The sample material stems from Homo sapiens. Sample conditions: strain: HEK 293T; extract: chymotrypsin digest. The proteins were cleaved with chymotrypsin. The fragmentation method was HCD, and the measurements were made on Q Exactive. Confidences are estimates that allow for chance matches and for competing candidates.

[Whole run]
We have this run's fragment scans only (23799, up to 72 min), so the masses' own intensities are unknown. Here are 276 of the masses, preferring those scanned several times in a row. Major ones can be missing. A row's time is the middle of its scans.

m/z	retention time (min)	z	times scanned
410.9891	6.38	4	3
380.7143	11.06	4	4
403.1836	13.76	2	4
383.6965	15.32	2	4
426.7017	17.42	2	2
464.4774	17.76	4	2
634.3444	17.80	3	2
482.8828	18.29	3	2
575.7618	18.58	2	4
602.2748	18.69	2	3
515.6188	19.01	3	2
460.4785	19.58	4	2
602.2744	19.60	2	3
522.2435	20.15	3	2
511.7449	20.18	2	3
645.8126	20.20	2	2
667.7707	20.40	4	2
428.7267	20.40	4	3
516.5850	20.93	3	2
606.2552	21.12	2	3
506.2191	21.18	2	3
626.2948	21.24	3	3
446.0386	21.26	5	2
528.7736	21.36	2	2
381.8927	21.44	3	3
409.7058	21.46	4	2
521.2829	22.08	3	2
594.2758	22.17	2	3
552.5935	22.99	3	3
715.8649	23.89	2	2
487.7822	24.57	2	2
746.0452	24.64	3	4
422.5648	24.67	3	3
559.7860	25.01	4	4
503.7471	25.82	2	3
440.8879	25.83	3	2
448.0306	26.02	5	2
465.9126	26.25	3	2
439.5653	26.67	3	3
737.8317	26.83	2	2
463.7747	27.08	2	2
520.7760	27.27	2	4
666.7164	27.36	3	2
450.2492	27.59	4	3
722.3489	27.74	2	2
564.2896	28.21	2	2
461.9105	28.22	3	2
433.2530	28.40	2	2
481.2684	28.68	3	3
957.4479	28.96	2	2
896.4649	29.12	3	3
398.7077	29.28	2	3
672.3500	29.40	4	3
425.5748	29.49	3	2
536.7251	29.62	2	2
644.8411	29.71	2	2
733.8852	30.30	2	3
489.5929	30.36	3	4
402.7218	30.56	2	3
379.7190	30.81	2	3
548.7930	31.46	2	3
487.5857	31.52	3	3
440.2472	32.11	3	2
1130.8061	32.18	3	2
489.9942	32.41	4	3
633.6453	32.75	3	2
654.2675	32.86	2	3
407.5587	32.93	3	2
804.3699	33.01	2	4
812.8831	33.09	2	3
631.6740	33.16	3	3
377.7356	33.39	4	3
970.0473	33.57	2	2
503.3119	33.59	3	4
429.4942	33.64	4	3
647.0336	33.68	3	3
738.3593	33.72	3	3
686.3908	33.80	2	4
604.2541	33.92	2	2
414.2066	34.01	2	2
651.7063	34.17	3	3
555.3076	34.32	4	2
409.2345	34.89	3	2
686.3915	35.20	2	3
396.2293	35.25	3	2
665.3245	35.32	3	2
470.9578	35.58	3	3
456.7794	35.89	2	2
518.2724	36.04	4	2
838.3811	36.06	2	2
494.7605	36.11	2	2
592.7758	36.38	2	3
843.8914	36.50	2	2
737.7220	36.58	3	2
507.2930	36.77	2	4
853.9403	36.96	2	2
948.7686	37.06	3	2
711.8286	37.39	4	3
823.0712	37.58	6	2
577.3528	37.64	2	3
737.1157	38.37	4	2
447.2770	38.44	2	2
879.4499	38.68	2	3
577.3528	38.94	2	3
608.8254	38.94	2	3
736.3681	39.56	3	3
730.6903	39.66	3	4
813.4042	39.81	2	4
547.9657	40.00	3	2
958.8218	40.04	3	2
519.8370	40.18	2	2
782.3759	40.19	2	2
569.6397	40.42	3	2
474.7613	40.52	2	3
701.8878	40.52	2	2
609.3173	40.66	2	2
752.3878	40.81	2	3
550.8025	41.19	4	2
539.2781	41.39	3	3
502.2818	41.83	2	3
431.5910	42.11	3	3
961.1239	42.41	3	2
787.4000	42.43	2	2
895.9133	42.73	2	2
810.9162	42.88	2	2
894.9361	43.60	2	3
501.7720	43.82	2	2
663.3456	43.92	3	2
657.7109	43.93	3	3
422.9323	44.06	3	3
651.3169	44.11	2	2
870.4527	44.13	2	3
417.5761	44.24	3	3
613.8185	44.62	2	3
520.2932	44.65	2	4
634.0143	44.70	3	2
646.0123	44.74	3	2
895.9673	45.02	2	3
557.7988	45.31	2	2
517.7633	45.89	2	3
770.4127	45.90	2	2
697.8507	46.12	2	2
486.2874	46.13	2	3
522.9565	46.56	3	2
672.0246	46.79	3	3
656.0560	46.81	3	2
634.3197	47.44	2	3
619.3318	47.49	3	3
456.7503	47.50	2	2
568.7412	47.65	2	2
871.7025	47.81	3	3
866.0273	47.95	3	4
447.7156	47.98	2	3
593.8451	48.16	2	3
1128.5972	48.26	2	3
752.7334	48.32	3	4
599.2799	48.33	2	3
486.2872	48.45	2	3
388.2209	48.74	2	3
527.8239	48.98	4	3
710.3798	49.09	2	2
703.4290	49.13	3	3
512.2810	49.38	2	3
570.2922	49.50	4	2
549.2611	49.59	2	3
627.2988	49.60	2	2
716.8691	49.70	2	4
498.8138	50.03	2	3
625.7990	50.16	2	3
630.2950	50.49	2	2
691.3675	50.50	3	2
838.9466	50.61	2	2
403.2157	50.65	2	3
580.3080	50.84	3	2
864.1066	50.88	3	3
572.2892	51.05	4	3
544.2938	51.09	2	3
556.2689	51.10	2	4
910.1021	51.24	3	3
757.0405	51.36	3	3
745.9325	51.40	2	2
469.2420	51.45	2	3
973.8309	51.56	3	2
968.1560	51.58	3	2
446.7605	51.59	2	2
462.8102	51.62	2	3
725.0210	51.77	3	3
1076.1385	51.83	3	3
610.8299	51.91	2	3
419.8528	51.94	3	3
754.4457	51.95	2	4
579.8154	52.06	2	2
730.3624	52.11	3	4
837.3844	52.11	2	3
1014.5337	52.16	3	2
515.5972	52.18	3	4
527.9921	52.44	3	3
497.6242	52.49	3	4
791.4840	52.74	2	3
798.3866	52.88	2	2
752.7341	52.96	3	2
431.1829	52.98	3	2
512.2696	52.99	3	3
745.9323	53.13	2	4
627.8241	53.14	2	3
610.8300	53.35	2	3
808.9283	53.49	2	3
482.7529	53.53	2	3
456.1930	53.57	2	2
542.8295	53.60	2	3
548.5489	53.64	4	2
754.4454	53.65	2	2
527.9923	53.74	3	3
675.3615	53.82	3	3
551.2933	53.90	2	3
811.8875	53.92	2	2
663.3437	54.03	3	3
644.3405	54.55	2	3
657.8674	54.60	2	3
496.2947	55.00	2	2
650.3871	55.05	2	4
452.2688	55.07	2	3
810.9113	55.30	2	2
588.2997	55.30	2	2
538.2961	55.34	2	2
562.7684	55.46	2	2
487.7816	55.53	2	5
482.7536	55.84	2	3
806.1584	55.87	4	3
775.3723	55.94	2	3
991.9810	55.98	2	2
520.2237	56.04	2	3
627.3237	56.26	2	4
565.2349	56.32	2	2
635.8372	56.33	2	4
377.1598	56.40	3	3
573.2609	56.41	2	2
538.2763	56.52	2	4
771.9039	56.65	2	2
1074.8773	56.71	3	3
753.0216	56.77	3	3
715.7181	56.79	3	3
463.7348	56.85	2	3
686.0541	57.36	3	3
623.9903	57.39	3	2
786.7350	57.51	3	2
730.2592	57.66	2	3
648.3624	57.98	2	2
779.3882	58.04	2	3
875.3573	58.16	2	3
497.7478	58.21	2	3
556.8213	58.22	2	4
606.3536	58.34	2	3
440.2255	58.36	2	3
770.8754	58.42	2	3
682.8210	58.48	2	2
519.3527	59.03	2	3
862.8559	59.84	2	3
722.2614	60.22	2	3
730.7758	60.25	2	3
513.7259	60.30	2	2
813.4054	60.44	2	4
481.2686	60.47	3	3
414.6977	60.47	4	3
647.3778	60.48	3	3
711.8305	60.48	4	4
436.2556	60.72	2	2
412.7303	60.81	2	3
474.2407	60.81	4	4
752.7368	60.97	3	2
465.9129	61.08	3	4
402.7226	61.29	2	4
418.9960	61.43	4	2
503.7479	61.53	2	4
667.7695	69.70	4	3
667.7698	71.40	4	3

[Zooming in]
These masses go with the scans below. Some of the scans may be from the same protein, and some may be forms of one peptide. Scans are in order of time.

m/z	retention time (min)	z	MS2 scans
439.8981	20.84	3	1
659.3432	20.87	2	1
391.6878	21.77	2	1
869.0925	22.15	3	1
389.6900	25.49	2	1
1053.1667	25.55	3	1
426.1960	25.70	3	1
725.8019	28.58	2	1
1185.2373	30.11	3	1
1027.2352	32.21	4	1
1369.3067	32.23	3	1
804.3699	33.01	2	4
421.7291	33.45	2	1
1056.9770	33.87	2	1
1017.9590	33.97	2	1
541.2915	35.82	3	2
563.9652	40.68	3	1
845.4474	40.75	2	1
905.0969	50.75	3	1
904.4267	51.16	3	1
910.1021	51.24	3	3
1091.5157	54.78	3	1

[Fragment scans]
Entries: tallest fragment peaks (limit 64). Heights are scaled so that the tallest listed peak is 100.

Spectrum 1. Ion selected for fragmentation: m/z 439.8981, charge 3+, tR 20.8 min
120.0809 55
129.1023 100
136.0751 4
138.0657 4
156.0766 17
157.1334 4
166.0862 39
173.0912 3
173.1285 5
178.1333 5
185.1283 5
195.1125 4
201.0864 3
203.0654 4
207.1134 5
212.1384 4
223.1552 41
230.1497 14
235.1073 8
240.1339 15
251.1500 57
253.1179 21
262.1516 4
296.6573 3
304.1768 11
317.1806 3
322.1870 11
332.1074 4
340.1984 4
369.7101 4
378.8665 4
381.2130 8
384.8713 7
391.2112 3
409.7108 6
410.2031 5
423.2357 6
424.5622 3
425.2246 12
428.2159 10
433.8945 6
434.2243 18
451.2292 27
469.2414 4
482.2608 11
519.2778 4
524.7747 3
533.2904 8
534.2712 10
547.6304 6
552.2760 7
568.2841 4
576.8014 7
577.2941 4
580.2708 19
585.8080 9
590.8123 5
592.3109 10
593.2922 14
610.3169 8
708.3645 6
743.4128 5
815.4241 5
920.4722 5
Candidate: HLAEEKQTKSF (very high, 99%)
Source protein: Vigilin (HDLBP, Q00341)
Fragment ions: b2 = 251.15 | imm. F = 120.08 | a2 = 223.16 | y1 = 166.09 | b4 = 451.23 | y2 = 253.12 | b5 = 580.27 | int. TK = 230.15 | y5-NH3 = 593.29 | y7-H2O^2+ = 425.22 | b3-H2O = 304.18 | y4 = 482.26 | b3 = 322.19 | y5-H2O = 592.31 | y9^2+ = 534.27 | y3 = 381.21 | y5 = 610.32 | y2-H2O = 235.11 | b9^2+ = 533.29 | a5 = 552.28 | b10^2+ = 576.80 | b7-H2O^2+ = 409.71 | precursor-H2O^3+ = 433.89 | b6 = 708.36 | a4 = 423.24 | b7-NH3^2+ = 410.20 | int. LA = 185.13 | y10^2+ = 590.81 | y6^2+ = 369.71 | int. LA-CO = 157.13 | b10-NH3^2+ = 568.28 | int. TK-H2O = 212.14 | b8^2+ = 469.24 | y5-H2O^2+ = 296.66 | int. AE-CO = 173.09 | int. AE = 201.09 | int. TKS = 317.18 | b9-NH3^2+ = 524.77

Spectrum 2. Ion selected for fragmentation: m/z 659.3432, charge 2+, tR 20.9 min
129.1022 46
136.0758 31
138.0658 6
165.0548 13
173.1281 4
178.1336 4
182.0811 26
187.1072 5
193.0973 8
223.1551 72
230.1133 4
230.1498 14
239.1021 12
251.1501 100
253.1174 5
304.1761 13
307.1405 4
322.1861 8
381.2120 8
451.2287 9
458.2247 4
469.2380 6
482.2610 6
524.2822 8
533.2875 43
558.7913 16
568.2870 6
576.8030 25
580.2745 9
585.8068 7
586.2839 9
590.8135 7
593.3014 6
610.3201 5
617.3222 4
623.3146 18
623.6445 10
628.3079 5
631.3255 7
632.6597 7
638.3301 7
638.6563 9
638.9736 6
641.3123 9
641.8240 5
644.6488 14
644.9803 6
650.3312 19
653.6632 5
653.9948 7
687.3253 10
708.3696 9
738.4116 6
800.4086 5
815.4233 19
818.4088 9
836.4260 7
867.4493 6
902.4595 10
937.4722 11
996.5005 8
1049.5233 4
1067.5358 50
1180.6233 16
The same neutral mass as scan 1, at another charge and at about the same time. Recurring here: that scan's b8^2+, b9^2+, b10^2+, y2, y3, y4, y5 and y10^2+.
Candidate: HLAEEKQTKSF (very high, 99%)
Source protein: Vigilin (HDLBP, Q00341)
Fragment ions: b2 = 251.15 | a2 = 223.16 | y9 = 1067.54 | b9^2+ = 533.29 | b10^2+ = 576.80 | precursor-H2O^2+ = 650.33 | y10 = 1180.62 | int. TK = 230.15 | b3-H2O = 304.18 | b8 = 937.47 | b5 = 580.27 | b6 = 708.37 | b7-H2O = 818.41 | b4 = 451.23 | b9-H2O^2+ = 524.28 | y8 = 996.50 | y3 = 381.21 | b3 = 322.19 | y10^2+ = 590.81 | b7 = 836.43 | b10-NH3^2+ = 568.29 | y7 = 867.45 | b8^2+ = 469.24 | y6 = 738.41 | y4 = 482.26 | y5 = 610.32 | y2 = 253.12 | int. AEEK = 458.22 | int. QT = 230.11 | y9-H2O = 1049.52

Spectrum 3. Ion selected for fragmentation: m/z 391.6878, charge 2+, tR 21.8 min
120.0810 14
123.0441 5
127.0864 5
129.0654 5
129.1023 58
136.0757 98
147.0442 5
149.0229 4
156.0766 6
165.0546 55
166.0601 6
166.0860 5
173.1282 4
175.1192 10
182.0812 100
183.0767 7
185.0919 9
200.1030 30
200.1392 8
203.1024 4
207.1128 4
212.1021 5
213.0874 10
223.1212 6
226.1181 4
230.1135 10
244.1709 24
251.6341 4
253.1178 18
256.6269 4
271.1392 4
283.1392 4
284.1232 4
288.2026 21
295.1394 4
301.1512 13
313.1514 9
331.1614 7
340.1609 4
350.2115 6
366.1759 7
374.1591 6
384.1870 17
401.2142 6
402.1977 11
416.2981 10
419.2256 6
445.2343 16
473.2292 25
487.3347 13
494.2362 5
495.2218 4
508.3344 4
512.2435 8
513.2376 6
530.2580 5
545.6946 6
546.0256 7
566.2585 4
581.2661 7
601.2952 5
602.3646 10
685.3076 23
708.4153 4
Candidate: AQTTQAY (very high, 99%)
Source protein: RNA-binding protein EWS (EWSR1, Q01844)
Fragment ions: y1 = 182.08 | imm. Y = 136.08 | b2 = 200.10 | y2 = 253.12 | b4-H2O = 384.19 | b3 = 301.15 | b4 = 402.20 | int. QTT-H2O = 313.15 | b5-H2O = 512.24 | b2-NH3 = 183.08 | int. QTT = 331.16 | b5 = 530.26 | b6 = 601.30 | b3-H2O = 283.14 | b3-NH3 = 284.12

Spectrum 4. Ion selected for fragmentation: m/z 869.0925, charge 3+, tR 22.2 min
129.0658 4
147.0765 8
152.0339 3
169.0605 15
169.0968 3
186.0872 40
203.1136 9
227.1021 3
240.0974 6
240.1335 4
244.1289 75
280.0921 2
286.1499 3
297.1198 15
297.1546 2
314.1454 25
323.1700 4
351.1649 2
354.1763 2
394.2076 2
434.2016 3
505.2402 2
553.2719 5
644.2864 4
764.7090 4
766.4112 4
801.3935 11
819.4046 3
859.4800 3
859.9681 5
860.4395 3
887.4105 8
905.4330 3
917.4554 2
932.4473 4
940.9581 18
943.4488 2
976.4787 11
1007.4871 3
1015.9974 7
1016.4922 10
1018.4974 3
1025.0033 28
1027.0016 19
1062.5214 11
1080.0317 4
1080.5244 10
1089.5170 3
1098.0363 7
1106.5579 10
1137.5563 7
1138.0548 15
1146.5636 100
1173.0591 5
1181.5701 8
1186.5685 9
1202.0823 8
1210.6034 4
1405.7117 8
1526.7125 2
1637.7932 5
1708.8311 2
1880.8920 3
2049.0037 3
Candidate: GQQPAATAPTRPQDGNKPTETSQPQ (very high, 99%)
Source protein: RNA-binding protein EWS (EWSR1, Q01844)
Fragment ions: y22^2+ = 1146.56 | y2 = 244.13 | b2 = 186.09 | b3 = 314.15 | y19^2+ = 1027.00 | y17^2+ = 940.96 | y22-NH3^2+ = 1138.05 | b3-NH3 = 297.12 | b2-NH3 = 169.06 | y20^2+ = 1062.52 | y18^2+ = 976.48 | y11 = 1186.57 | y23-NH3^2+ = 1202.08 | y8 = 887.41 | y1 = 147.08 | b23^2+ = 1181.57 | y21^2+ = 1098.04 | y22-H2O^2+ = 1137.56 | b23-NH3^2+ = 1173.06 | b6 = 553.27 | y23^2+ = 1210.60 | int. PAA = 240.13 | y1-H2O = 129.07 | int. PTETSQ = 644.29 | y22^3+ = 764.71 | y17-NH3^2+ = 932.45 | y21-NH3^2+ = 1089.52 | y2-NH3 = 227.10 | y17 = 1880.89 | int. PA = 169.10 | a3 = 286.15 | int. QPA = 297.15 | y3-H2O = 354.18 | y14 = 1526.71

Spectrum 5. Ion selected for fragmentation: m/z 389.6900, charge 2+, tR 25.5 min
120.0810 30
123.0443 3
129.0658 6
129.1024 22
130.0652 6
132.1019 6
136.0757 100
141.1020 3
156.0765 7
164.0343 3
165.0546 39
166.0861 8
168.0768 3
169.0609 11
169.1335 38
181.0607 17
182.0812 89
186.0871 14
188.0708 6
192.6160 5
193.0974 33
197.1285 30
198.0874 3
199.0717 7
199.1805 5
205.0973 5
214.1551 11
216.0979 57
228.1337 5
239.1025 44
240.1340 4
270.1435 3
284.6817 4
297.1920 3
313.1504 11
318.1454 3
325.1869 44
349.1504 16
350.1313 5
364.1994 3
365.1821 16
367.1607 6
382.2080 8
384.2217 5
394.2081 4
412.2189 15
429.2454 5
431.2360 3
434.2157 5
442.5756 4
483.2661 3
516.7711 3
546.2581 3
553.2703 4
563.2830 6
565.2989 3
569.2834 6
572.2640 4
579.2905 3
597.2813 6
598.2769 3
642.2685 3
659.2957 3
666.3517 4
Candidate: SQPVQGY (high, 85%)
Source protein: RNA-binding protein EWS (EWSR1, Q01844)
Fragment ions: imm. Y = 136.08 | y1 = 182.08 | b2 = 216.10 | y2 = 239.10 | int. QPV = 325.19 | int. PV-CO = 169.13 | int. PV = 197.13 | y3-H2O = 349.15 | b4 = 412.22 | int. QG = 186.09 | b3 = 313.15 | int. PVQG = 382.21 | b2-NH3 = 199.07 | y3 = 367.16 | y5 = 563.28 | int. VQ = 228.13 | y3-NH3 = 350.13 | a4 = 384.22 | b4-H2O = 394.21 | b2-H2O = 198.09 | b6-H2O = 579.29 | y5-NH3 = 546.26

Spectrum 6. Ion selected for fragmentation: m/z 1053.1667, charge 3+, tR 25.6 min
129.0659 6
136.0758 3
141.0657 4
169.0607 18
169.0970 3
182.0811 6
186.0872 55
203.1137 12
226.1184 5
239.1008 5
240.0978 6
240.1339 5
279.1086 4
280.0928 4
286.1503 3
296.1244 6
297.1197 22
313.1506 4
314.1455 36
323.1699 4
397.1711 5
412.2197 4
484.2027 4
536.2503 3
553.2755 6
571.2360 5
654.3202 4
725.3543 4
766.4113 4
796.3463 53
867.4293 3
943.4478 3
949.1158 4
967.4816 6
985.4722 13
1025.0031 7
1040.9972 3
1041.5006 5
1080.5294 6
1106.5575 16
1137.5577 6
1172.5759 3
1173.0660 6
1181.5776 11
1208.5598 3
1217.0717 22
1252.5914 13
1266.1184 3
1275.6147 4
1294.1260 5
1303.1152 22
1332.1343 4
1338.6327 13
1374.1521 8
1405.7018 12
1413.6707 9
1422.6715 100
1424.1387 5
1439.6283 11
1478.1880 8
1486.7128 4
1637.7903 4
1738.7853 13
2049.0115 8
Against scan 4, the neutral mass is about 552.22 Da heavier. Recurring here: that scan's b2, b3, b6 and b23^2+. Shifted by that mass, divided by the ion's charge: that scan's y2 to 796.35 (y8 here), y8 to 1439.63 (y14 here), y11 to 1738.79 (y17 here), y17^2+ to 1217.07 (y23^2+ here), y18^2+ to 1252.59 (y24^2+ here).
Candidate: GQQPAATAPTRPQDGNKPTETSQPQSSTGGY (very high, 99%)
Source protein: RNA-binding protein EWS (EWSR1, Q01844)
Fragment ions: y28^2+ = 1422.67 | b2 = 186.09 | y8 = 796.35 | b3 = 314.15 | y23^2+ = 1217.07 | b3-NH3 = 297.12 | y25^2+ = 1303.12 | b2-NH3 = 169.06 | y24^2+ = 1252.59 | y17 = 1738.79 | y26^2+ = 1338.63 | b23^2+ = 1181.58 | y14 = 1439.63 | y28-H2O^2+ = 1413.67 | y27^2+ = 1374.15 | y29-NH3^2+ = 1478.19 | b6 = 553.28 | y1 = 182.08 | y3 = 296.12 | b23-NH3^2+ = 1173.07 | y4 = 397.17 | int. QP = 226.12 | y6 = 571.24 | b25^2+ = 1294.13 | y2 = 239.10 | int. PAA = 240.13 | int. SQP = 313.15 | b7 = 654.32 | y5 = 484.20 | y29^2+ = 1486.71 | int. PAATA = 412.22 | b8 = 725.35 | int. PA = 169.10 | b6-NH3 = 536.25 | imm. Y = 136.08 | y23-NH3^2+ = 1208.56 | b23-H2O^2+ = 1172.58 | a3 = 286.15

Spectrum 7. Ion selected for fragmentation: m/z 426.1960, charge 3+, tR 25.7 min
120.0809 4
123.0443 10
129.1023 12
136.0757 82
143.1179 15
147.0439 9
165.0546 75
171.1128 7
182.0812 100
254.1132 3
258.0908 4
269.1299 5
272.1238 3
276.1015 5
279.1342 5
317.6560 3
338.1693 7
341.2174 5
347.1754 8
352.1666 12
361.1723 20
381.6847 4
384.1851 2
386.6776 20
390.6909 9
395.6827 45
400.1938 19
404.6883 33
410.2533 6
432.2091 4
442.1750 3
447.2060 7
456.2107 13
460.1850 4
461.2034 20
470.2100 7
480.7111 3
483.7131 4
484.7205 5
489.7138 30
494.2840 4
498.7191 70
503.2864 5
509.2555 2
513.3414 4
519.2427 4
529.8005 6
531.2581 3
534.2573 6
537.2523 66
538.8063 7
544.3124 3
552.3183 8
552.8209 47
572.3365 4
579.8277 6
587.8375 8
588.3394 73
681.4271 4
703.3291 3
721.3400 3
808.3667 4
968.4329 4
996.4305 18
Candidate: RQDHPSSMGVY (very high, 99%)
Source protein: RNA-binding protein EWS (EWSR1, Q01844)
Fragment ions: y1 = 182.08 | imm. Y = 136.08 | b9^2+ = 498.72 | b4 = 537.25 | b7-H2O^2+ = 395.68 | b7^2+ = 404.69 | b9-H2O^2+ = 489.71 | b6^2+ = 361.17 | b8-H2O^2+ = 461.20 | b3 = 400.19 | b9 = 996.43 | b6-H2O^2+ = 352.17 | y3 = 338.17 | b8^2+ = 470.21 | int. SMG = 276.10 | b4^2+ = 269.13 | int. SMG-H2O = 258.09 | b7 = 808.37 | int. PSSMG = 460.19 | a9 = 968.43 | b4-H2O = 519.24 | int. PSS-H2O = 254.11 | b5^2+ = 317.66 | b6 = 721.34 | b6-H2O = 703.33 | int. PSS = 272.12 | a4 = 509.26

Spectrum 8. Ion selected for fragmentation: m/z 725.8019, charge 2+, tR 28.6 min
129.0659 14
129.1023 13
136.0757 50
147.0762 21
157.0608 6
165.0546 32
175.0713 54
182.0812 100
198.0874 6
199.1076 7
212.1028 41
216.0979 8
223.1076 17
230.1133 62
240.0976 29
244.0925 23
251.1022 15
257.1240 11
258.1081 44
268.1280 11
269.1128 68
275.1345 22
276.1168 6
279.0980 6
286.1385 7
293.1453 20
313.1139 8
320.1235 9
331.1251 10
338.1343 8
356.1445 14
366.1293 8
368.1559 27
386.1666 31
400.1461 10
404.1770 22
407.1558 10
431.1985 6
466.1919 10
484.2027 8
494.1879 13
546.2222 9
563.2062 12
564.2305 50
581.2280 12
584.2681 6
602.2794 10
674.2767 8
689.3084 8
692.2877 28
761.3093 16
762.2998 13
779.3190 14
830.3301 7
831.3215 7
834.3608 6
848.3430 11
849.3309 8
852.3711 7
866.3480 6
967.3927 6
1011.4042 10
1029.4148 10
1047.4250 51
Candidate: SSTQPTSYDQSSY (very high, 99%)
Source protein: RNA-binding protein EWS (EWSR1, Q01844)
Fragment ions: y1 = 182.08 | y2 = 269.11 | int. TQ = 230.11 | b2 = 175.07 | y9 = 1047.43 | int. PTSYD = 564.23 | imm. Y = 136.08 | b3-H2O = 258.11 | int. TQ-H2O = 212.10 | b4-H2O = 386.17 | int. PTSYDQ = 692.29 | int. DQ = 244.09 | b4 = 404.18 | a2 = 147.08 | y2-H2O = 251.10 | y3 = 356.14 | int. SYDQ = 494.19 | y6 = 762.30 | int. PTS-H2O = 268.13 | y4-H2O = 466.19 | int. DQS = 331.13 | int. YDQ = 407.16 | b6 = 602.28 | y9-H2O = 1029.41 | int. SYD = 366.13 | y4 = 484.20 | y7 = 849.33 | int. QS = 216.10 | b7 = 689.31 | int. DQS-H2O = 313.11 | y3-H2O = 338.13 | int. PT = 199.11 | b8 = 852.37 | int. PTS = 286.14 | y7-H2O = 831.32 | b8-H2O = 834.36 | int. YD = 279.10 | b2-H2O = 157.06 | b6-H2O = 584.27 | b3 = 276.12 | int. QS-H2O = 198.09 | b9 = 967.39

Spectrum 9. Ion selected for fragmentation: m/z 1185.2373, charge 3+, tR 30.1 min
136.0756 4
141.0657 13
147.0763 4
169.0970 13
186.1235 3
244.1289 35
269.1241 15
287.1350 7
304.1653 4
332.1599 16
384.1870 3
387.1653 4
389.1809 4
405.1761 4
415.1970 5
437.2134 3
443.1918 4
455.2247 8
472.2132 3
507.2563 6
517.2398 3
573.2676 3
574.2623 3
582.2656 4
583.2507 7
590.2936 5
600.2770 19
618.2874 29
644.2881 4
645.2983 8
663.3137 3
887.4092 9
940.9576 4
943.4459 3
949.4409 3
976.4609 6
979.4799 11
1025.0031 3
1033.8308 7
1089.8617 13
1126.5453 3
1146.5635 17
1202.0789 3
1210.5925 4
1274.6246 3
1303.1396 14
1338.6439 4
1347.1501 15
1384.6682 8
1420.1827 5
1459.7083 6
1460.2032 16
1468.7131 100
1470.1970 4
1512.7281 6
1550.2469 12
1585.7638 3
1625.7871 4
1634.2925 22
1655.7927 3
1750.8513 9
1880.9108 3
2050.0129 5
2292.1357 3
Compared with scan 4, the neutral mass is about 948.43 Da heavier. The peaks in common include that scan's y1, y2, y8, y17, y17^2+, y22^2+ and y23^2+. Moved by the same mass, divided by the ion's charge: that scan's b23^2+ to 1655.79 (b32^2+ here).
Candidate: GTQPAYPAYGQQPAATAPTRPQDGNKPTETSQPQ (high, 90%)
Source protein: RNA-binding protein EWS (EWSR1, Q01844)
Fragment ions: y28^2+ = 1468.71 | y2 = 244.13 | b6 = 618.29 | y31^2+ = 1634.29 | b6-H2O = 600.28 | y22^2+ = 1146.56 | int. PAY = 332.16 | y28-NH3^2+ = 1460.20 | b3-H2O = 269.12 | y25^2+ = 1303.14 | b2-H2O = 141.07 | int. PA = 169.10 | y31^3+ = 1089.86 | y29^2+ = 1550.25 | y8 = 887.41 | b5 = 455.22 | y26^2+ = 1384.67 | int. PAYGQQ = 645.30 | b3 = 287.14 | y28-H2O^2+ = 1459.71 | y27^2+ = 1420.18 | a6 = 590.29 | imm. Y = 136.08 | y23^2+ = 1210.59 | y17^2+ = 940.96 | int. PAYG = 389.18 | y1 = 147.08 | y31-NH3^2+ = 1625.79 | int. PTETSQ = 644.29 | y17 = 1880.91 | int. PAYPAY = 663.31 | b32^2+ = 1655.79 | b5-H2O = 437.21 | y30^2+ = 1585.76 | b4 = 384.19 | y22 = 2292.14 | int. PAYGQ = 517.24 | y23-NH3^2+ = 1202.08 | b9 = 949.44 | y24^2+ = 1274.62

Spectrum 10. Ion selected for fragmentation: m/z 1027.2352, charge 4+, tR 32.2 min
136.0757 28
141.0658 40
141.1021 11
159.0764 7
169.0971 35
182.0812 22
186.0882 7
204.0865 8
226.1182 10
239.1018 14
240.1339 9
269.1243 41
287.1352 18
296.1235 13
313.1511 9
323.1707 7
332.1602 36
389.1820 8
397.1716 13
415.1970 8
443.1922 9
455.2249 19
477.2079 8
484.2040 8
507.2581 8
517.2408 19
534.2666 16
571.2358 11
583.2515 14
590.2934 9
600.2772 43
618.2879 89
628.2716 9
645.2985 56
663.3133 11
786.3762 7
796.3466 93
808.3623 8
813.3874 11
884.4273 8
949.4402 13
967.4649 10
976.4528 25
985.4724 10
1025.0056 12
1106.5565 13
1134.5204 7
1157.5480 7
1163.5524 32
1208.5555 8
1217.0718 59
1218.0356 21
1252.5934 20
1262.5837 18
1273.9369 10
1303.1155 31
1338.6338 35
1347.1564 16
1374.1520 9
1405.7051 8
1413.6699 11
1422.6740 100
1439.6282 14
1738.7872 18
Relative to scan 9, this peptide measures about 552.22 Da heavier. Shared peaks include scan 9's b3, b5, b6 and b9. Shifted by that mass, divided by the ion's charge: scan 9's y2 to 796.35 (y8 here), y8 to 1439.63 (y14 here), y17^2+ to 1217.07 (y23^2+ here), y22^2+ to 1422.67 (y28^2+ here), y31^3+ to 1273.94 (y37^3+ here).
Candidate: GTQPAYPAYGQQPAATAPTRPQDGNKPTETSQPQSSTGGY (very high, 99%)
Source protein: RNA-binding protein EWS (EWSR1, Q01844)
Fragment ions: y28^2+ = 1422.67 | y8 = 796.35 | b6 = 618.29 | y23^2+ = 1217.07 | int. PAYGQQ = 645.30 | b6-H2O = 600.28 | b3-H2O = 269.12 | b2-H2O = 141.07 | int. PAY = 332.16 | y26^2+ = 1338.63 | int. PA = 169.10 | y34^3+ = 1163.55 | y25^2+ = 1303.12 | imm. Y = 136.08 | y1 = 182.08 | y24^2+ = 1252.59 | int. PAYGQ = 517.24 | b5 = 455.22 | b12 = 1262.58 | b3 = 287.14 | y17 = 1738.79 | y2 = 239.10 | y14 = 1439.63 | y4 = 397.17 | y3 = 296.12 | b9 = 949.44 | int. PAYPAY = 663.31 | y6 = 571.24 | int. PA-CO = 141.10 | int. QP = 226.12 | y37^3+ = 1273.94 | y27^2+ = 1374.15 | int. SQP = 313.15 | a6 = 590.29 | int. PAA = 240.13 | int. PAYG = 389.18 | int. YGQQ = 477.21 | int. DGNK = 415.20 | y5 = 484.20 | y23-NH3^2+ = 1208.56 | int. GQ = 186.09 | b8 = 786.38 | b2 = 159.08 | b11 = 1134.52

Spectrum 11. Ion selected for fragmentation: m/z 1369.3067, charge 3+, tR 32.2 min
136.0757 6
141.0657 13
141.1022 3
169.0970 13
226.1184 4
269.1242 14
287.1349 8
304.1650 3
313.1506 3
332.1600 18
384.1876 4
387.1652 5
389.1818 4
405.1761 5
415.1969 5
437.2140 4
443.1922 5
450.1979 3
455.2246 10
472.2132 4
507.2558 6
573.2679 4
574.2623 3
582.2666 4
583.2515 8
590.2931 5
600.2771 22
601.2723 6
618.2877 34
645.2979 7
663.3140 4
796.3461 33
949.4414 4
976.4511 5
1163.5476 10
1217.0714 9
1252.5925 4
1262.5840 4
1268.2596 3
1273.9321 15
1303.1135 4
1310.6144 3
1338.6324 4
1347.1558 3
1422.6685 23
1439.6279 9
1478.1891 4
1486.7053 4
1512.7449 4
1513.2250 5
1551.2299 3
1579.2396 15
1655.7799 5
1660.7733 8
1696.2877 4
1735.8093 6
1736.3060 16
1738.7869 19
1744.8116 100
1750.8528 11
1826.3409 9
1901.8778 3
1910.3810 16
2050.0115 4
Same neutral mass as scan 10, at another charge and at about the same time. The peaks in common include that scan's y14, y17, y23^2+, y24^2+, y25^2+, y26^2+, y28^2+ and y37^3+.
Candidate: GTQPAYPAYGQQPAATAPTRPQDGNKPTETSQPQSSTGGY (high, 90%)
Source protein: RNA-binding protein EWS (EWSR1, Q01844)
Fragment ions: y34^2+ = 1744.81 | b6 = 618.29 | y8 = 796.35 | y28^2+ = 1422.67 | b6-H2O = 600.28 | y17 = 1738.79 | int. PAY = 332.16 | y37^2+ = 1910.38 | y34-NH3^2+ = 1736.31 | y31^2+ = 1579.24 | y37^3+ = 1273.93 | b3-H2O = 269.12 | int. PA = 169.10 | b2-H2O = 141.07 | b5 = 455.22 | y14 = 1439.63 | y35^2+ = 1826.34 | y23^2+ = 1217.07 | y32^2+ = 1660.77 | b3 = 287.13 | int. PAYGQQ = 645.30 | y34-H2O^2+ = 1735.81 | imm. Y = 136.08 | b32^2+ = 1655.78 | a6 = 590.29 | b12 = 1262.58 | b9 = 949.44 | y24^2+ = 1252.59 | y29^2+ = 1486.71 | y33^2+ = 1696.29 | b4 = 384.19 | int. PAYG = 389.18 | int. PAYPAY = 663.31 | y25^2+ = 1303.11 | int. QP = 226.12 | b5-H2O = 437.21 | y29-NH3^2+ = 1478.19 | y26^2+ = 1338.63 | int. PA-CO = 141.10 | int. SQP = 313.15 | y37-NH3^2+ = 1901.88

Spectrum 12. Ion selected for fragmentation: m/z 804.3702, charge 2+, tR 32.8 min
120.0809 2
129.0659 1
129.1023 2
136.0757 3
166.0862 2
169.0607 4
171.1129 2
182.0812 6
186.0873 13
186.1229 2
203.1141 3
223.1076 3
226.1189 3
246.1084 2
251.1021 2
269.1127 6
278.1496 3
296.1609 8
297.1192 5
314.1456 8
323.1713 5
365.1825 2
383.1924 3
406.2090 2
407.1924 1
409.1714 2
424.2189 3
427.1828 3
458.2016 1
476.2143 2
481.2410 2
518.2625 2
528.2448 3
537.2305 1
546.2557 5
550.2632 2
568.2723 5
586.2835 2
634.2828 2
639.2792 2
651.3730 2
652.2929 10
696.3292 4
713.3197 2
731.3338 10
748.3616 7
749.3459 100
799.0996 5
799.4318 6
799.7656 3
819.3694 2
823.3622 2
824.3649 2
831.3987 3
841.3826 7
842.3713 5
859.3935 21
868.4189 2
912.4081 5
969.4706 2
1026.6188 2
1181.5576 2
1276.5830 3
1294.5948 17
Candidate: GQQPPTSYPPQTGSY (very high, 99%)
Source protein: RNA-binding protein EWS (EWSR1, Q01844)
Fragment ions: y7 = 749.35 | b8 = 859.39 | y12 = 1294.59 | b2 = 186.09 | y6 = 652.29 | y7-H2O = 731.33 | b3 = 314.15 | int. PPT = 296.16 | b8-H2O = 841.38 | y1 = 182.08 | y2 = 269.11 | b8-NH3 = 842.37 | y8 = 912.41 | int. QPP = 323.17 | int. PPTSY = 546.26 | b3-NH3 = 297.12 | int. PPQTGS = 568.27 | b7 = 696.33 | b2-NH3 = 169.06 | imm. Y = 136.08 | a8 = 831.40 | int. QPPT = 424.22 | int. PPTS = 383.19 | y12-H2O = 1276.58 | int. QP = 226.12 | int. PPT-H2O = 278.15 | y4 = 427.18 | y6-H2O = 634.28 | y4-H2O = 409.17 | y2-H2O = 251.10 | int. TGS = 246.11 | b11 = 1181.56 | int. PPQTG = 481.24 | y5-H2O = 537.23

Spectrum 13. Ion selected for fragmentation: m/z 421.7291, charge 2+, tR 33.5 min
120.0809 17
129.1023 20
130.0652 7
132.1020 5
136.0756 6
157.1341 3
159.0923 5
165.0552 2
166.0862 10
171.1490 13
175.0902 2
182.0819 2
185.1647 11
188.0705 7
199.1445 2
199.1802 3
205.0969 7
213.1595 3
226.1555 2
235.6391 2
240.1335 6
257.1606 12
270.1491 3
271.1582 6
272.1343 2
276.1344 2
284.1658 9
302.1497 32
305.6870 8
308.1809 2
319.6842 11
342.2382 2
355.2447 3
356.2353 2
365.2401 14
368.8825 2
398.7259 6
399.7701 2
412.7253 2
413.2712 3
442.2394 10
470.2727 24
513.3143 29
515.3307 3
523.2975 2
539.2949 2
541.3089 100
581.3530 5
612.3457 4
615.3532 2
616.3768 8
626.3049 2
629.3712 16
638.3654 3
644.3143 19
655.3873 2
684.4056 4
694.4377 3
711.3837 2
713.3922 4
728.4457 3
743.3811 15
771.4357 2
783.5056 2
Candidate: VVRDAPW (very high, 99%)
Source protein: Vigilin (HDLBP, Q00341)
Fragment ions: b5 = 541.31 | y2 = 302.15 | a5 = 513.31 | b4 = 470.27 | y5 = 644.31 | y6 = 743.38 | a2 = 171.15 | b6^2+ = 319.68 | int. VRDA = 442.24 | y1 = 205.10 | b5^2+ = 271.16 | imm. W = 159.09 | b6 = 638.37 | b3 = 355.24 | precursor-H2O^2+ = 412.73 | b2 = 199.14 | y5-H2O = 626.30 | b4^2+ = 235.64 | b5-H2O = 523.30 | int. RD = 272.13

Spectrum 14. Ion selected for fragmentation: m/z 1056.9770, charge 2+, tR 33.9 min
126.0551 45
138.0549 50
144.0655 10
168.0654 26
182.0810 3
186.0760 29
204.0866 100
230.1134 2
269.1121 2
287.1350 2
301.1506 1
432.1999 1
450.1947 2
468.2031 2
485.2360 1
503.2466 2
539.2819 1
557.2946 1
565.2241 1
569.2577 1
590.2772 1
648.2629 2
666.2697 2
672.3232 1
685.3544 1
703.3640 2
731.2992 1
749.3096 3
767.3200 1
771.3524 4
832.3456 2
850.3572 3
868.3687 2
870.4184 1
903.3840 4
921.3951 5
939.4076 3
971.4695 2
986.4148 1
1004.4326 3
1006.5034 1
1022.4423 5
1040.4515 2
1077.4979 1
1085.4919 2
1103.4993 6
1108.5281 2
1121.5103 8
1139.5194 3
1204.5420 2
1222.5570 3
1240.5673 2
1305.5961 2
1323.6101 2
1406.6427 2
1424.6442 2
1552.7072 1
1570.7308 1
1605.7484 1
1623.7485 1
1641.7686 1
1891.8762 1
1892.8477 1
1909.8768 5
Candidate: GTGAYDTTTATVTTTQASY plus O-linked sugar of composition HexNAc1 (+203.079 Da), site not determined (high, 90%)
Source protein: RNA-binding protein EWS (EWSR1, Q01844)
Fragment ions: HexNAc = 204.09 | HexNAc fragment = 138.05 | HexNAc-H2O = 186.08 | HexNAc-2H2O = 168.07 | HexNAc fragment = 144.07 | b12-H2O = 1121.51 | b11-H2O = 1022.44 | b10-H2O = 921.40 | Y0 = 1909.88 | y7 = 771.35 | b13-H2O = 1222.56 | b12 = 1139.52 | b9-H2O = 850.36 | b10 = 939.41 | y1 = 182.08 | b8-H2O = 749.31 | y2 = 269.11 | b11 = 1040.45 | b4 = 287.14 | b5 = 450.19 | b13 = 1240.57 | b7-H2O = 648.26 | y4 = 468.20 | int. TQ = 230.11 | b15-H2O = 1424.64 | b14-H2O = 1323.61 | b7 = 666.27 | y9 = 971.47 | b9 = 868.37 | b8 = 767.32 | b17 = 1641.77 | y15 = 1623.75 | y5 = 569.26 | b6 = 565.22 | y8 = 870.42 | b16-H2O = 1552.71 | int. TQA = 301.15 | b16 = 1570.73

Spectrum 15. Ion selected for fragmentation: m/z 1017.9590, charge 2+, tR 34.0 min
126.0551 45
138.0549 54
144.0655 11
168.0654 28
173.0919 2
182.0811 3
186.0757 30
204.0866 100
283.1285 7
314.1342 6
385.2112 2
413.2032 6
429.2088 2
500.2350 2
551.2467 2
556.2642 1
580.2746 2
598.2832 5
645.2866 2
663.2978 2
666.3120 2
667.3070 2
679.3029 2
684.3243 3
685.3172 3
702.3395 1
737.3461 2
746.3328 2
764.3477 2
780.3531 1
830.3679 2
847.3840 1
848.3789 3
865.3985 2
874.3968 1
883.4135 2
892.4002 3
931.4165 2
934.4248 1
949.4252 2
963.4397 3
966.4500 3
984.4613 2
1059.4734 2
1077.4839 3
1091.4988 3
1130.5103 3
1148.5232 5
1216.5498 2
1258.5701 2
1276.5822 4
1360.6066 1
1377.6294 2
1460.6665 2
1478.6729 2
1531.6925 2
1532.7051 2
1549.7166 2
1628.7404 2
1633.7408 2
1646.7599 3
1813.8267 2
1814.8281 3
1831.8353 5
Candidate: GQPTDVSYTQAQTTATY with O-linked sugar of composition HexNAc1 (+203.079 Da); the site is not settled (high, 90%)
Source protein: RNA-binding protein EWS (EWSR1, Q01844)
Fragment ions: HexNAc = 204.09 | HexNAc fragment = 138.05 | HexNAc-H2O = 186.08 | HexNAc-2H2O = 168.07 | HexNAc fragment = 144.07 | y2 = 283.13 | int. PTD = 314.13 | int. PTDV = 413.20 | b6 = 598.28 | b11 = 1148.52 | Y0 = 1831.84 | b12 = 1276.58 | y15 = 1646.76 | b11-H2O = 1130.51 | b8 = 848.38 | b10 = 1077.48 | b7 = 685.32 | y6 = 684.32 | y9-H2O = 966.45 | y1 = 182.08 | b9 = 949.43 | b13 = 1377.63 | int. TA = 173.09 | b10-H2O = 1059.47 | y9 = 984.46 | b15 = 1549.72 | b8-H2O = 830.37 | b12-H2O = 1258.57 | b15-H2O 13C = 1532.71 | b9-H2O = 931.42 | int. TQAQ = 429.21 | b15-H2O = 1531.69 | int. PTDVS = 500.24 | y8 = 883.41 | y6-H2O = 666.31 | b6-H2O = 580.27 | int. PTDVSY = 663.30 | b14 = 1478.67 | y15-H2O = 1628.74 | y7-H2O = 737.35 | y8-H2O = 865.40 | b14-H2O = 1460.67 | y11-H2O = 1216.55 | b7-H2O = 667.31 | b16-NH3 = 1633.74 | y5 = 556.26 | b13-NH3 = 1360.61

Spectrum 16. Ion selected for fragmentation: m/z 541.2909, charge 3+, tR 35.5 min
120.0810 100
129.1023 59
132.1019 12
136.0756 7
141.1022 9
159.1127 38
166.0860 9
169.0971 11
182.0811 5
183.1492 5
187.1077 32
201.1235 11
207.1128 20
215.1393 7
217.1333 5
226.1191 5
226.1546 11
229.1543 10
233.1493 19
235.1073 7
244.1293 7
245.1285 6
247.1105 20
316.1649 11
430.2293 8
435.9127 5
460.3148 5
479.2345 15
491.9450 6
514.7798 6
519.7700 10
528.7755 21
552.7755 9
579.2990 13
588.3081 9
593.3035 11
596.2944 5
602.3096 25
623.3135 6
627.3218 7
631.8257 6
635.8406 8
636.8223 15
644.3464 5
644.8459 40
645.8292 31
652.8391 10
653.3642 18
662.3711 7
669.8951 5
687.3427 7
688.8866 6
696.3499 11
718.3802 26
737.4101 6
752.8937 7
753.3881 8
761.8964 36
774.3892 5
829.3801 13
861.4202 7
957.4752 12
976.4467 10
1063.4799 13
Candidate: VSFPRSGTQSDKVTL (very high, 99%)
Source protein: Vigilin (HDLBP, Q00341)
Fragment ions: imm. F = 120.08 | y12^2+ = 644.85 | a2 = 159.11 | y14^2+ = 761.90 | b2 = 187.11 | b12^2+ = 645.83 | y13^2+ = 718.38 | int. SF-CO = 207.11 | y2 = 233.15 | b12-H2O^2+ = 636.82 | y1 = 132.10 | b3-H2O = 316.16 | b2-H2O = 169.10 | int. VT = 201.12 | y14-NH3^2+ = 753.39 | y12-H2O^2+ = 635.84 | int. SDKV = 430.23 | y6 = 662.37 | y2-H2O = 215.14 | int. DK = 244.13 | int. PRSGTQ = 627.32 | int. SF = 235.11 | y14-H2O^2+ = 752.89 | int. FP = 245.13 | int. FP-CO = 217.13 | y4 = 460.31

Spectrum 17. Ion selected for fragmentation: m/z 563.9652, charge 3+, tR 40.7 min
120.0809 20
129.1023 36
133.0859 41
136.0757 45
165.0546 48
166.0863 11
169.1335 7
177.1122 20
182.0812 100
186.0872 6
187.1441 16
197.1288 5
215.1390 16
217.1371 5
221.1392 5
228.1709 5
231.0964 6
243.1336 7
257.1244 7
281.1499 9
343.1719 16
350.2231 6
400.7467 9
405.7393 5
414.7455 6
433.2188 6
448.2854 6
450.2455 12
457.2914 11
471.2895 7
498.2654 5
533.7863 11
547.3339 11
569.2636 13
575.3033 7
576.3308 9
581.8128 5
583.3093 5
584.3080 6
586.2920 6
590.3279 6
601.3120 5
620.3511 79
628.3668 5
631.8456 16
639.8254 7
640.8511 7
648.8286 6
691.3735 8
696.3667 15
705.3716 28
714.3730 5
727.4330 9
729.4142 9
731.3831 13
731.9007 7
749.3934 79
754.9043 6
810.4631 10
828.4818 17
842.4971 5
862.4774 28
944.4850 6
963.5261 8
Candidate: RGEPEKLGQALTEVY (very high, 99%)
Source protein: Vigilin (HDLBP, Q00341)
Fragment ions: y1 = 182.08 | imm. Y = 136.08 | b13^2+ = 705.37 | b12-H2O^2+ = 631.85 | b3 = 343.17 | b13-H2O^2+ = 696.37 | b5 = 569.26 | b10^2+ = 533.79 | y2 = 281.15 | int. GQA = 257.12 | b12^2+ = 640.85 | b11^2+ = 590.33 | b14^2+ = 754.90 | b9^2+ = 498.27 | b11-NH3^2+ = 581.81
Likely interfering peptide: VKKEELTLEGIRQF, charge 3, m/z 563.99; its peaks: y1 = 166.09 | b2 = 228.17 | y3 = 450.25 | y5 = 620.35 | b6 = 727.43 | y6 = 749.39 | b7 = 828.48 | y7 = 862.48 | y8 = 963.53

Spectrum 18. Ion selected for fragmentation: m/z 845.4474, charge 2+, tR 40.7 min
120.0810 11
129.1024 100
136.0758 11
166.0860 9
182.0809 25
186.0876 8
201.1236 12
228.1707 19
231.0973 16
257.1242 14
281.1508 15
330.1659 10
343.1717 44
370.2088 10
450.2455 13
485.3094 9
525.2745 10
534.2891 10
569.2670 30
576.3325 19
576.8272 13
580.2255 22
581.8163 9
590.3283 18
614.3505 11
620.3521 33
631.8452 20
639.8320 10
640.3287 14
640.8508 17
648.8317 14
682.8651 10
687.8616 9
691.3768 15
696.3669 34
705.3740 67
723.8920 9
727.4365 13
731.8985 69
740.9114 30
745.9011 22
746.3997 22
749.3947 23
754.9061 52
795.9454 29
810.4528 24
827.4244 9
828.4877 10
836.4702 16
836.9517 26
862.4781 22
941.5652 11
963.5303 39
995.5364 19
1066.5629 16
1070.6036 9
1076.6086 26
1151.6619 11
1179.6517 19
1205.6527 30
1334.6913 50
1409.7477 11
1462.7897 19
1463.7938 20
Same neutral mass as scan 17, at another charge and at about the same time. Recurring here: scan 17's b3, b5, b11^2+, b12^2+, b13^2+, b14^2+, y1 and y2.
Candidate: RGEPEKLGQALTEVY (very high, 99%)
Source protein: Vigilin (HDLBP, Q00341)
Fragment ions: b13^2+ = 705.37 | b14^2+ = 754.91 | b3 = 343.17 | b13-H2O^2+ = 696.37 | b5 = 569.27 | y1 = 182.08 | b7 = 810.45 | b14-NH3^2+ = 746.40 | b14-H2O^2+ = 745.90 | b12-H2O^2+ = 631.85 | b11 = 1179.65 | b9 = 995.54 | b11^2+ = 590.33 | b12^2+ = 640.85 | b10 = 1066.56 | y2 = 281.15 | int. GQA = 257.12 | imm. Y = 136.08 | b13 = 1409.75 | a11 = 1151.66 | b10-NH3^2+ = 525.27 | int. LGQA = 370.21 | int. TEV = 330.17 | b11-NH3^2+ = 581.82

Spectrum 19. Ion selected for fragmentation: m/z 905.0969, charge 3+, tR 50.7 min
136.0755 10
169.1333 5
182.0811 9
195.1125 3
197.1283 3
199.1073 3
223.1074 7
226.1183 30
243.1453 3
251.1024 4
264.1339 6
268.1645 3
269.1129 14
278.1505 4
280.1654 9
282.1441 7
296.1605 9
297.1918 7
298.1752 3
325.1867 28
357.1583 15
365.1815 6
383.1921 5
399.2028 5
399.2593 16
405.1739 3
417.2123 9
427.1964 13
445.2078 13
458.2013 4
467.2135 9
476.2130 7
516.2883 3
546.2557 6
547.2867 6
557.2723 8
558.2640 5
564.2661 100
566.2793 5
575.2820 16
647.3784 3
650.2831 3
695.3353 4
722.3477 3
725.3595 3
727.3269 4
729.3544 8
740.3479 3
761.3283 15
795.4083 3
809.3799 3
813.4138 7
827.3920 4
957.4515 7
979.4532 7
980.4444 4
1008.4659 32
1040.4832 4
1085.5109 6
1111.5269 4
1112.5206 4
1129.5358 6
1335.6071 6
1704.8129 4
Candidate: SYPQVPGSYPMQPVTAPPSYPPTSY as its M+2 isotope (very high, 99%)
Source protein: RNA-binding protein EWS (EWSR1, Q01844)
Fragment ions: y5 = 564.27 | y9 = 1008.47 | int. PQ = 226.12 | int. PQV = 325.19 | b5 = 575.28 | int. PMQ = 357.16 | y2 = 269.11 | int. PPSY = 445.21 | imm. Y = 136.08 | int. PPT = 296.16 | y4 = 467.21 | int. PVT-H2O = 280.17 | y1 = 182.08 | b5-H2O = 557.27 | b7 = 729.35 | a2 = 223.11 | b4 = 476.21 | int. PPS = 282.14 | b9 = 979.45 | b12 = 1335.61 | y5-H2O = 546.26 | a5 = 547.29 | int. PPS-H2O = 264.13 | int. VP-CO = 169.13 | int. PPTS = 383.19 | b4-H2O = 458.20 | int. PPT-H2O = 278.15 | b2 = 251.10 | y6 = 727.33 | int. PGSY = 405.17 | int. VP = 197.13 | int. PP = 195.11 | int. PT = 199.11 | int. PVT = 298.18

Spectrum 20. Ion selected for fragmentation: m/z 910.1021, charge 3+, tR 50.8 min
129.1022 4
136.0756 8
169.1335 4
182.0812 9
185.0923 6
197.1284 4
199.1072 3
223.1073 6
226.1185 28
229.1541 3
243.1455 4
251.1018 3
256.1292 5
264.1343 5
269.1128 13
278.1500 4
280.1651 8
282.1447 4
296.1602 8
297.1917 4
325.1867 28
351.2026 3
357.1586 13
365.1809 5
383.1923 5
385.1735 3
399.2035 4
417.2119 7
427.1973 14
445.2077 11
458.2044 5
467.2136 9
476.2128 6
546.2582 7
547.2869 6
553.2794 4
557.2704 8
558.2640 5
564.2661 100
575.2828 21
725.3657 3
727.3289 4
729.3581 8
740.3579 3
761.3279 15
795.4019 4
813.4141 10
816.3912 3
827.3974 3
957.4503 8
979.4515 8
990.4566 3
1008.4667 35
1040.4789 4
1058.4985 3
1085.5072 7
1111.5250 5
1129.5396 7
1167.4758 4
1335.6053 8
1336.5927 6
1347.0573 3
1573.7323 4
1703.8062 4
Candidate: SYPQVPGSYPM[+15.9949]QPVTAPPSYPPTSY as its M+1 isotope (high, 85%)
Source protein: RNA-binding protein EWS (EWSR1, Q01844)
Fragment ions: y5 = 564.27 | y9 = 1008.47 | int. PQV = 325.19 | int. PQ = 226.12 | b5 = 575.28 | y2 = 269.11 | int. PPSY = 445.21 | y1 = 182.08 | y4 = 467.21 | b9 = 979.45 | int. PPT = 296.16 | b5-H2O = 557.27 | b7 = 729.36 | imm. Y = 136.08 | y5-H2O = 546.26 | b4 = 476.21 | a2 = 223.11 | int. PS = 185.09 | a5 = 547.29 | int. PPS-H2O = 264.13 | int. PPTS = 383.19 | b4-H2O = 458.20 | int. VP-CO = 169.13 | int. PPS = 282.14 | y6 = 727.33 | int. PPT-H2O = 278.15 | int. VP = 197.13 | y9-H2O = 990.46 | b2 = 251.10 | b8 = 816.39 | int. PT = 199.11 | b10-H2O = 1058.50

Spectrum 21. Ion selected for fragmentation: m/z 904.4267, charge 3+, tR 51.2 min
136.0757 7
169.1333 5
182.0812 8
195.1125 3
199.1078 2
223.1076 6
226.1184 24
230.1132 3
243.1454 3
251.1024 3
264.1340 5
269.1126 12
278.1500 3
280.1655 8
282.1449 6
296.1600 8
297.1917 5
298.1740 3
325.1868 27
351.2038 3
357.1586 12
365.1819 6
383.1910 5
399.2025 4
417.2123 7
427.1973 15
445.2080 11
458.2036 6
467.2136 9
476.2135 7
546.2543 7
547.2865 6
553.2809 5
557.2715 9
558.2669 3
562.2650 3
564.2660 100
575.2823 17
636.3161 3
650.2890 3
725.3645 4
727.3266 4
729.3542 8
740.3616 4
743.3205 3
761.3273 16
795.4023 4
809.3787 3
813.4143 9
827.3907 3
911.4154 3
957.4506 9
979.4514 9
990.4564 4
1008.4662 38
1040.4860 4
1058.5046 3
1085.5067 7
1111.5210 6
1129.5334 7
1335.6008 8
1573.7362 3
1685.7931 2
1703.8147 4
Candidate: SYPQVPGSYPMQPVTAPPSYPPTSY (very high, 99%)
Source protein: RNA-binding protein EWS (EWSR1, Q01844)
Fragment ions: y5 = 564.27 | y9 = 1008.47 | int. PQV = 325.19 | int. PQ = 226.12 | b5 = 575.28 | int. PMQ = 357.16 | y2 = 269.11 | int. PPSY = 445.21 | b5-H2O = 557.27 | b9 = 979.45 | y4 = 467.21 | y1 = 182.08 | b12 = 1335.60 | int. PVT-H2O = 280.17 | int. PPT = 296.16 | b7 = 729.35 | y5-H2O = 546.25 | b4 = 476.21 | imm. Y = 136.08 | a5 = 547.29 | a2 = 223.11 | int. PPS = 282.14 | b4-H2O = 458.20 | int. PPS-H2O = 264.13 | int. PPTS = 383.19 | int. PMQPV = 553.28 | b16 = 1703.81 | y6 = 727.33 | y9-H2O = 990.46 | int. PPT-H2O = 278.15 | b2 = 251.10 | int. PP = 195.11 | y8 = 911.42 | int. PVT = 298.17 | int. PT = 199.11 | b16-H2O = 1685.79

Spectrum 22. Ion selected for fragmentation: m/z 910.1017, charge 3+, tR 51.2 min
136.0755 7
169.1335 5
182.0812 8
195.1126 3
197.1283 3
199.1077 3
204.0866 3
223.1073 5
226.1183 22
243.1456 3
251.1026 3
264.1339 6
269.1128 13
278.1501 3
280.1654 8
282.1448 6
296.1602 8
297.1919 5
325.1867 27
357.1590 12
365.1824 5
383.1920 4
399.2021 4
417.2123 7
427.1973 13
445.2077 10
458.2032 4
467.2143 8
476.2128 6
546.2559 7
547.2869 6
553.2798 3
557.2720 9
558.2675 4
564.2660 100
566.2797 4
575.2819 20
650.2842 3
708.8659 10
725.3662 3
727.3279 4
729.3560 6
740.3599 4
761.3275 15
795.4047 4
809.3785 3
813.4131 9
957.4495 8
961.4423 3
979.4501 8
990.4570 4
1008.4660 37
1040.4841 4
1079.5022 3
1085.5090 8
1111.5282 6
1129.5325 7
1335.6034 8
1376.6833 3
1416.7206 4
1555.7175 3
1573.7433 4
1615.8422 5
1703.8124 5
Candidate: SYPQVPGSYPM[+15.9949]QPVTAPPSYPPTSY as its M+1 isotope (high, 85%)
Source protein: RNA-binding protein EWS (EWSR1, Q01844)
Fragment ions: y5 = 564.27 | y9 = 1008.47 | int. PQV = 325.19 | int. PQ = 226.12 | b5 = 575.28 | y2 = 269.11 | int. PPSY = 445.21 | b5-H2O = 557.27 | y4 = 467.21 | b9 = 979.45 | y1 = 182.08 | int. PPT = 296.16 | y5-H2O = 546.26 | imm. Y = 136.08 | b7 = 729.36 | int. PPS = 282.14 | b4 = 476.21 | a5 = 547.29 | int. PPS-H2O = 264.13 | int. VP-CO = 169.13 | a2 = 223.11 | y6 = 727.33 | b4-H2O = 458.20 | int. PPTS = 383.19 | y9-H2O = 990.46 | b9-H2O = 961.44 | int. VP = 197.13 | int. PPT-H2O = 278.15 | int. PP = 195.11 | b2 = 251.10 | y13 = 1376.68 | y10 = 1079.50 | int. PT = 199.11

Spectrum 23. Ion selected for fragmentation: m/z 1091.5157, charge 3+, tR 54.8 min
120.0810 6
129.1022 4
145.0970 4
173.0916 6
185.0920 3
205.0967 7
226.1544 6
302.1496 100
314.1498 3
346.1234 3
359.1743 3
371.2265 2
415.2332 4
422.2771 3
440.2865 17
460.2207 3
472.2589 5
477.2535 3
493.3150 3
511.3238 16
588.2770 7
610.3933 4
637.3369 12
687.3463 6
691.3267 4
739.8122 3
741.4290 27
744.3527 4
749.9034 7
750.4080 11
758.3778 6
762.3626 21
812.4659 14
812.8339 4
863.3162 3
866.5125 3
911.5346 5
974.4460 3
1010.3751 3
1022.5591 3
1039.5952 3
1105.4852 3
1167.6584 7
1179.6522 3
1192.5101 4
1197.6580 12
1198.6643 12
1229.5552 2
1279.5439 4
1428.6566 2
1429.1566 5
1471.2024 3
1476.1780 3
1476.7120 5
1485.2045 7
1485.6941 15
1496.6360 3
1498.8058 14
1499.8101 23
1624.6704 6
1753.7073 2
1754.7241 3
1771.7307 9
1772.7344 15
Candidate: TASSSEKAPDMSSSEEFPSFGAQVAPKTLPW as its M+3 isotope (very high, 99%)
Source protein: Vigilin (HDLBP, Q00341)
Fragment ions: y2 = 302.15 | y6 = 741.43 | y14 13C = 1499.81 | b8 = 762.36 | int. PKTL = 440.29 | b17 13C = 1772.73 | y7 = 812.47 | y14 = 1498.81 | y14^2+ 13C = 750.41 | b17 = 1771.73 | y1 = 205.10 | y14^2+ = 749.90 | y11 = 1167.66 | int. PSFGAQ = 588.28 | int. PK = 226.15 | imm. F = 120.08 | b16 = 1624.67 | b2 = 173.09 | y8 = 911.53 | b16^2+ = 812.83 | b7 = 691.33 | b8-H2O = 744.35 | b12 = 1192.51 | y3 = 415.23 | b13 = 1279.54 | a2 = 145.10 | b11 = 1105.49 | b17-NH3 = 1754.72 | b29-NH3^2+ = 1476.18 | y9 = 1039.60 | b10 = 974.45 | int. PS = 185.09 | y9-NH3 = 1022.56 | int. PSFGA = 460.22 | int. SEE = 346.12 | b17-H2O = 1753.71

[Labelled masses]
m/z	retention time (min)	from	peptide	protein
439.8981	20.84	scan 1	HLAEEKQTKSF	HDLBP
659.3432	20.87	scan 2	HLAEEKQTKSF	HDLBP
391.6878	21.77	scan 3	AQTTQAY	EWSR1
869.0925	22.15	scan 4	GQQPAATAPTRPQDGNKPTETSQPQ	EWSR1
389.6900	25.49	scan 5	SQPVQGY	EWSR1
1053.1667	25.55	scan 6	GQQPAATAPTRPQDGNKPTETSQPQSSTGGY	EWSR1
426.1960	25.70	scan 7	RQDHPSSMGVY	EWSR1
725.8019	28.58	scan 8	SSTQPTSYDQSSY	EWSR1
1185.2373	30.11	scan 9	GTQPAYPAYGQQPAATAPTRPQDGNKPTETSQPQ	EWSR1
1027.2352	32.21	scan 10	GTQPAYPAYGQQPAATAPTRPQDGNKPTETSQPQSSTGGY	EWSR1
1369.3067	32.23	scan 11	GTQPAYPAYGQQPAATAPTRPQDGNKPTETSQPQSSTGGY	EWSR1
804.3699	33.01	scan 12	GQQPPTSYPPQTGSY	EWSR1
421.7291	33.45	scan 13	VVRDAPW	HDLBP
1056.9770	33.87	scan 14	GTGAYDTTTATVTTTQASY plus O-linked sugar of composition HexNAc1 (+203.079 Da), site not determined	EWSR1
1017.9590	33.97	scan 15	GQPTDVSYTQAQTTATY and O-linked sugar of composition HexNAc1 (+203.079 Da), position not fixed by the fragments	EWSR1
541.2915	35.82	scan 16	VSFPRSGTQSDKVTL	HDLBP
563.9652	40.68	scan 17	RGEPEKLGQALTEVY	HDLBP
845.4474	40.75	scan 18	RGEPEKLGQALTEVY	HDLBP
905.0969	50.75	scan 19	SYPQVPGSYPMQPVTAPPSYPPTSY as its M+2 isotope	EWSR1
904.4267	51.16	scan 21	SYPQVPGSYPMQPVTAPPSYPPTSY	EWSR1
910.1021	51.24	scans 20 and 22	SYPQVPGSYPM[+15.9949]QPVTAPPSYPPTSY as its M+1 isotope	EWSR1
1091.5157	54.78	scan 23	TASSSEKAPDMSSSEEFPSFGAQVAPKTLPW as its M+3 isotope	HDLBP

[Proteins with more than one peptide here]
- Scans 1, 2, 13, 16, 17, 18 and 23: 5 peptides of Vigilin (HDLBP, Q00341). These scans cover residues 344-358, 718-728, 835-849 and 1227-1264 of its 1268 residues.
- Scans 3, 4, 5, 6, 7, 8, 9, 10, 11, 12, 14, 15, 19, 20, 21 and 22: 12 peptides of RNA-binding protein EWS (EWSR1, Q01844). These scans cover residues 30-36, 45-61, 87-112, 119-158, 171-208, 233-247 and 268-278 of its 656 residues.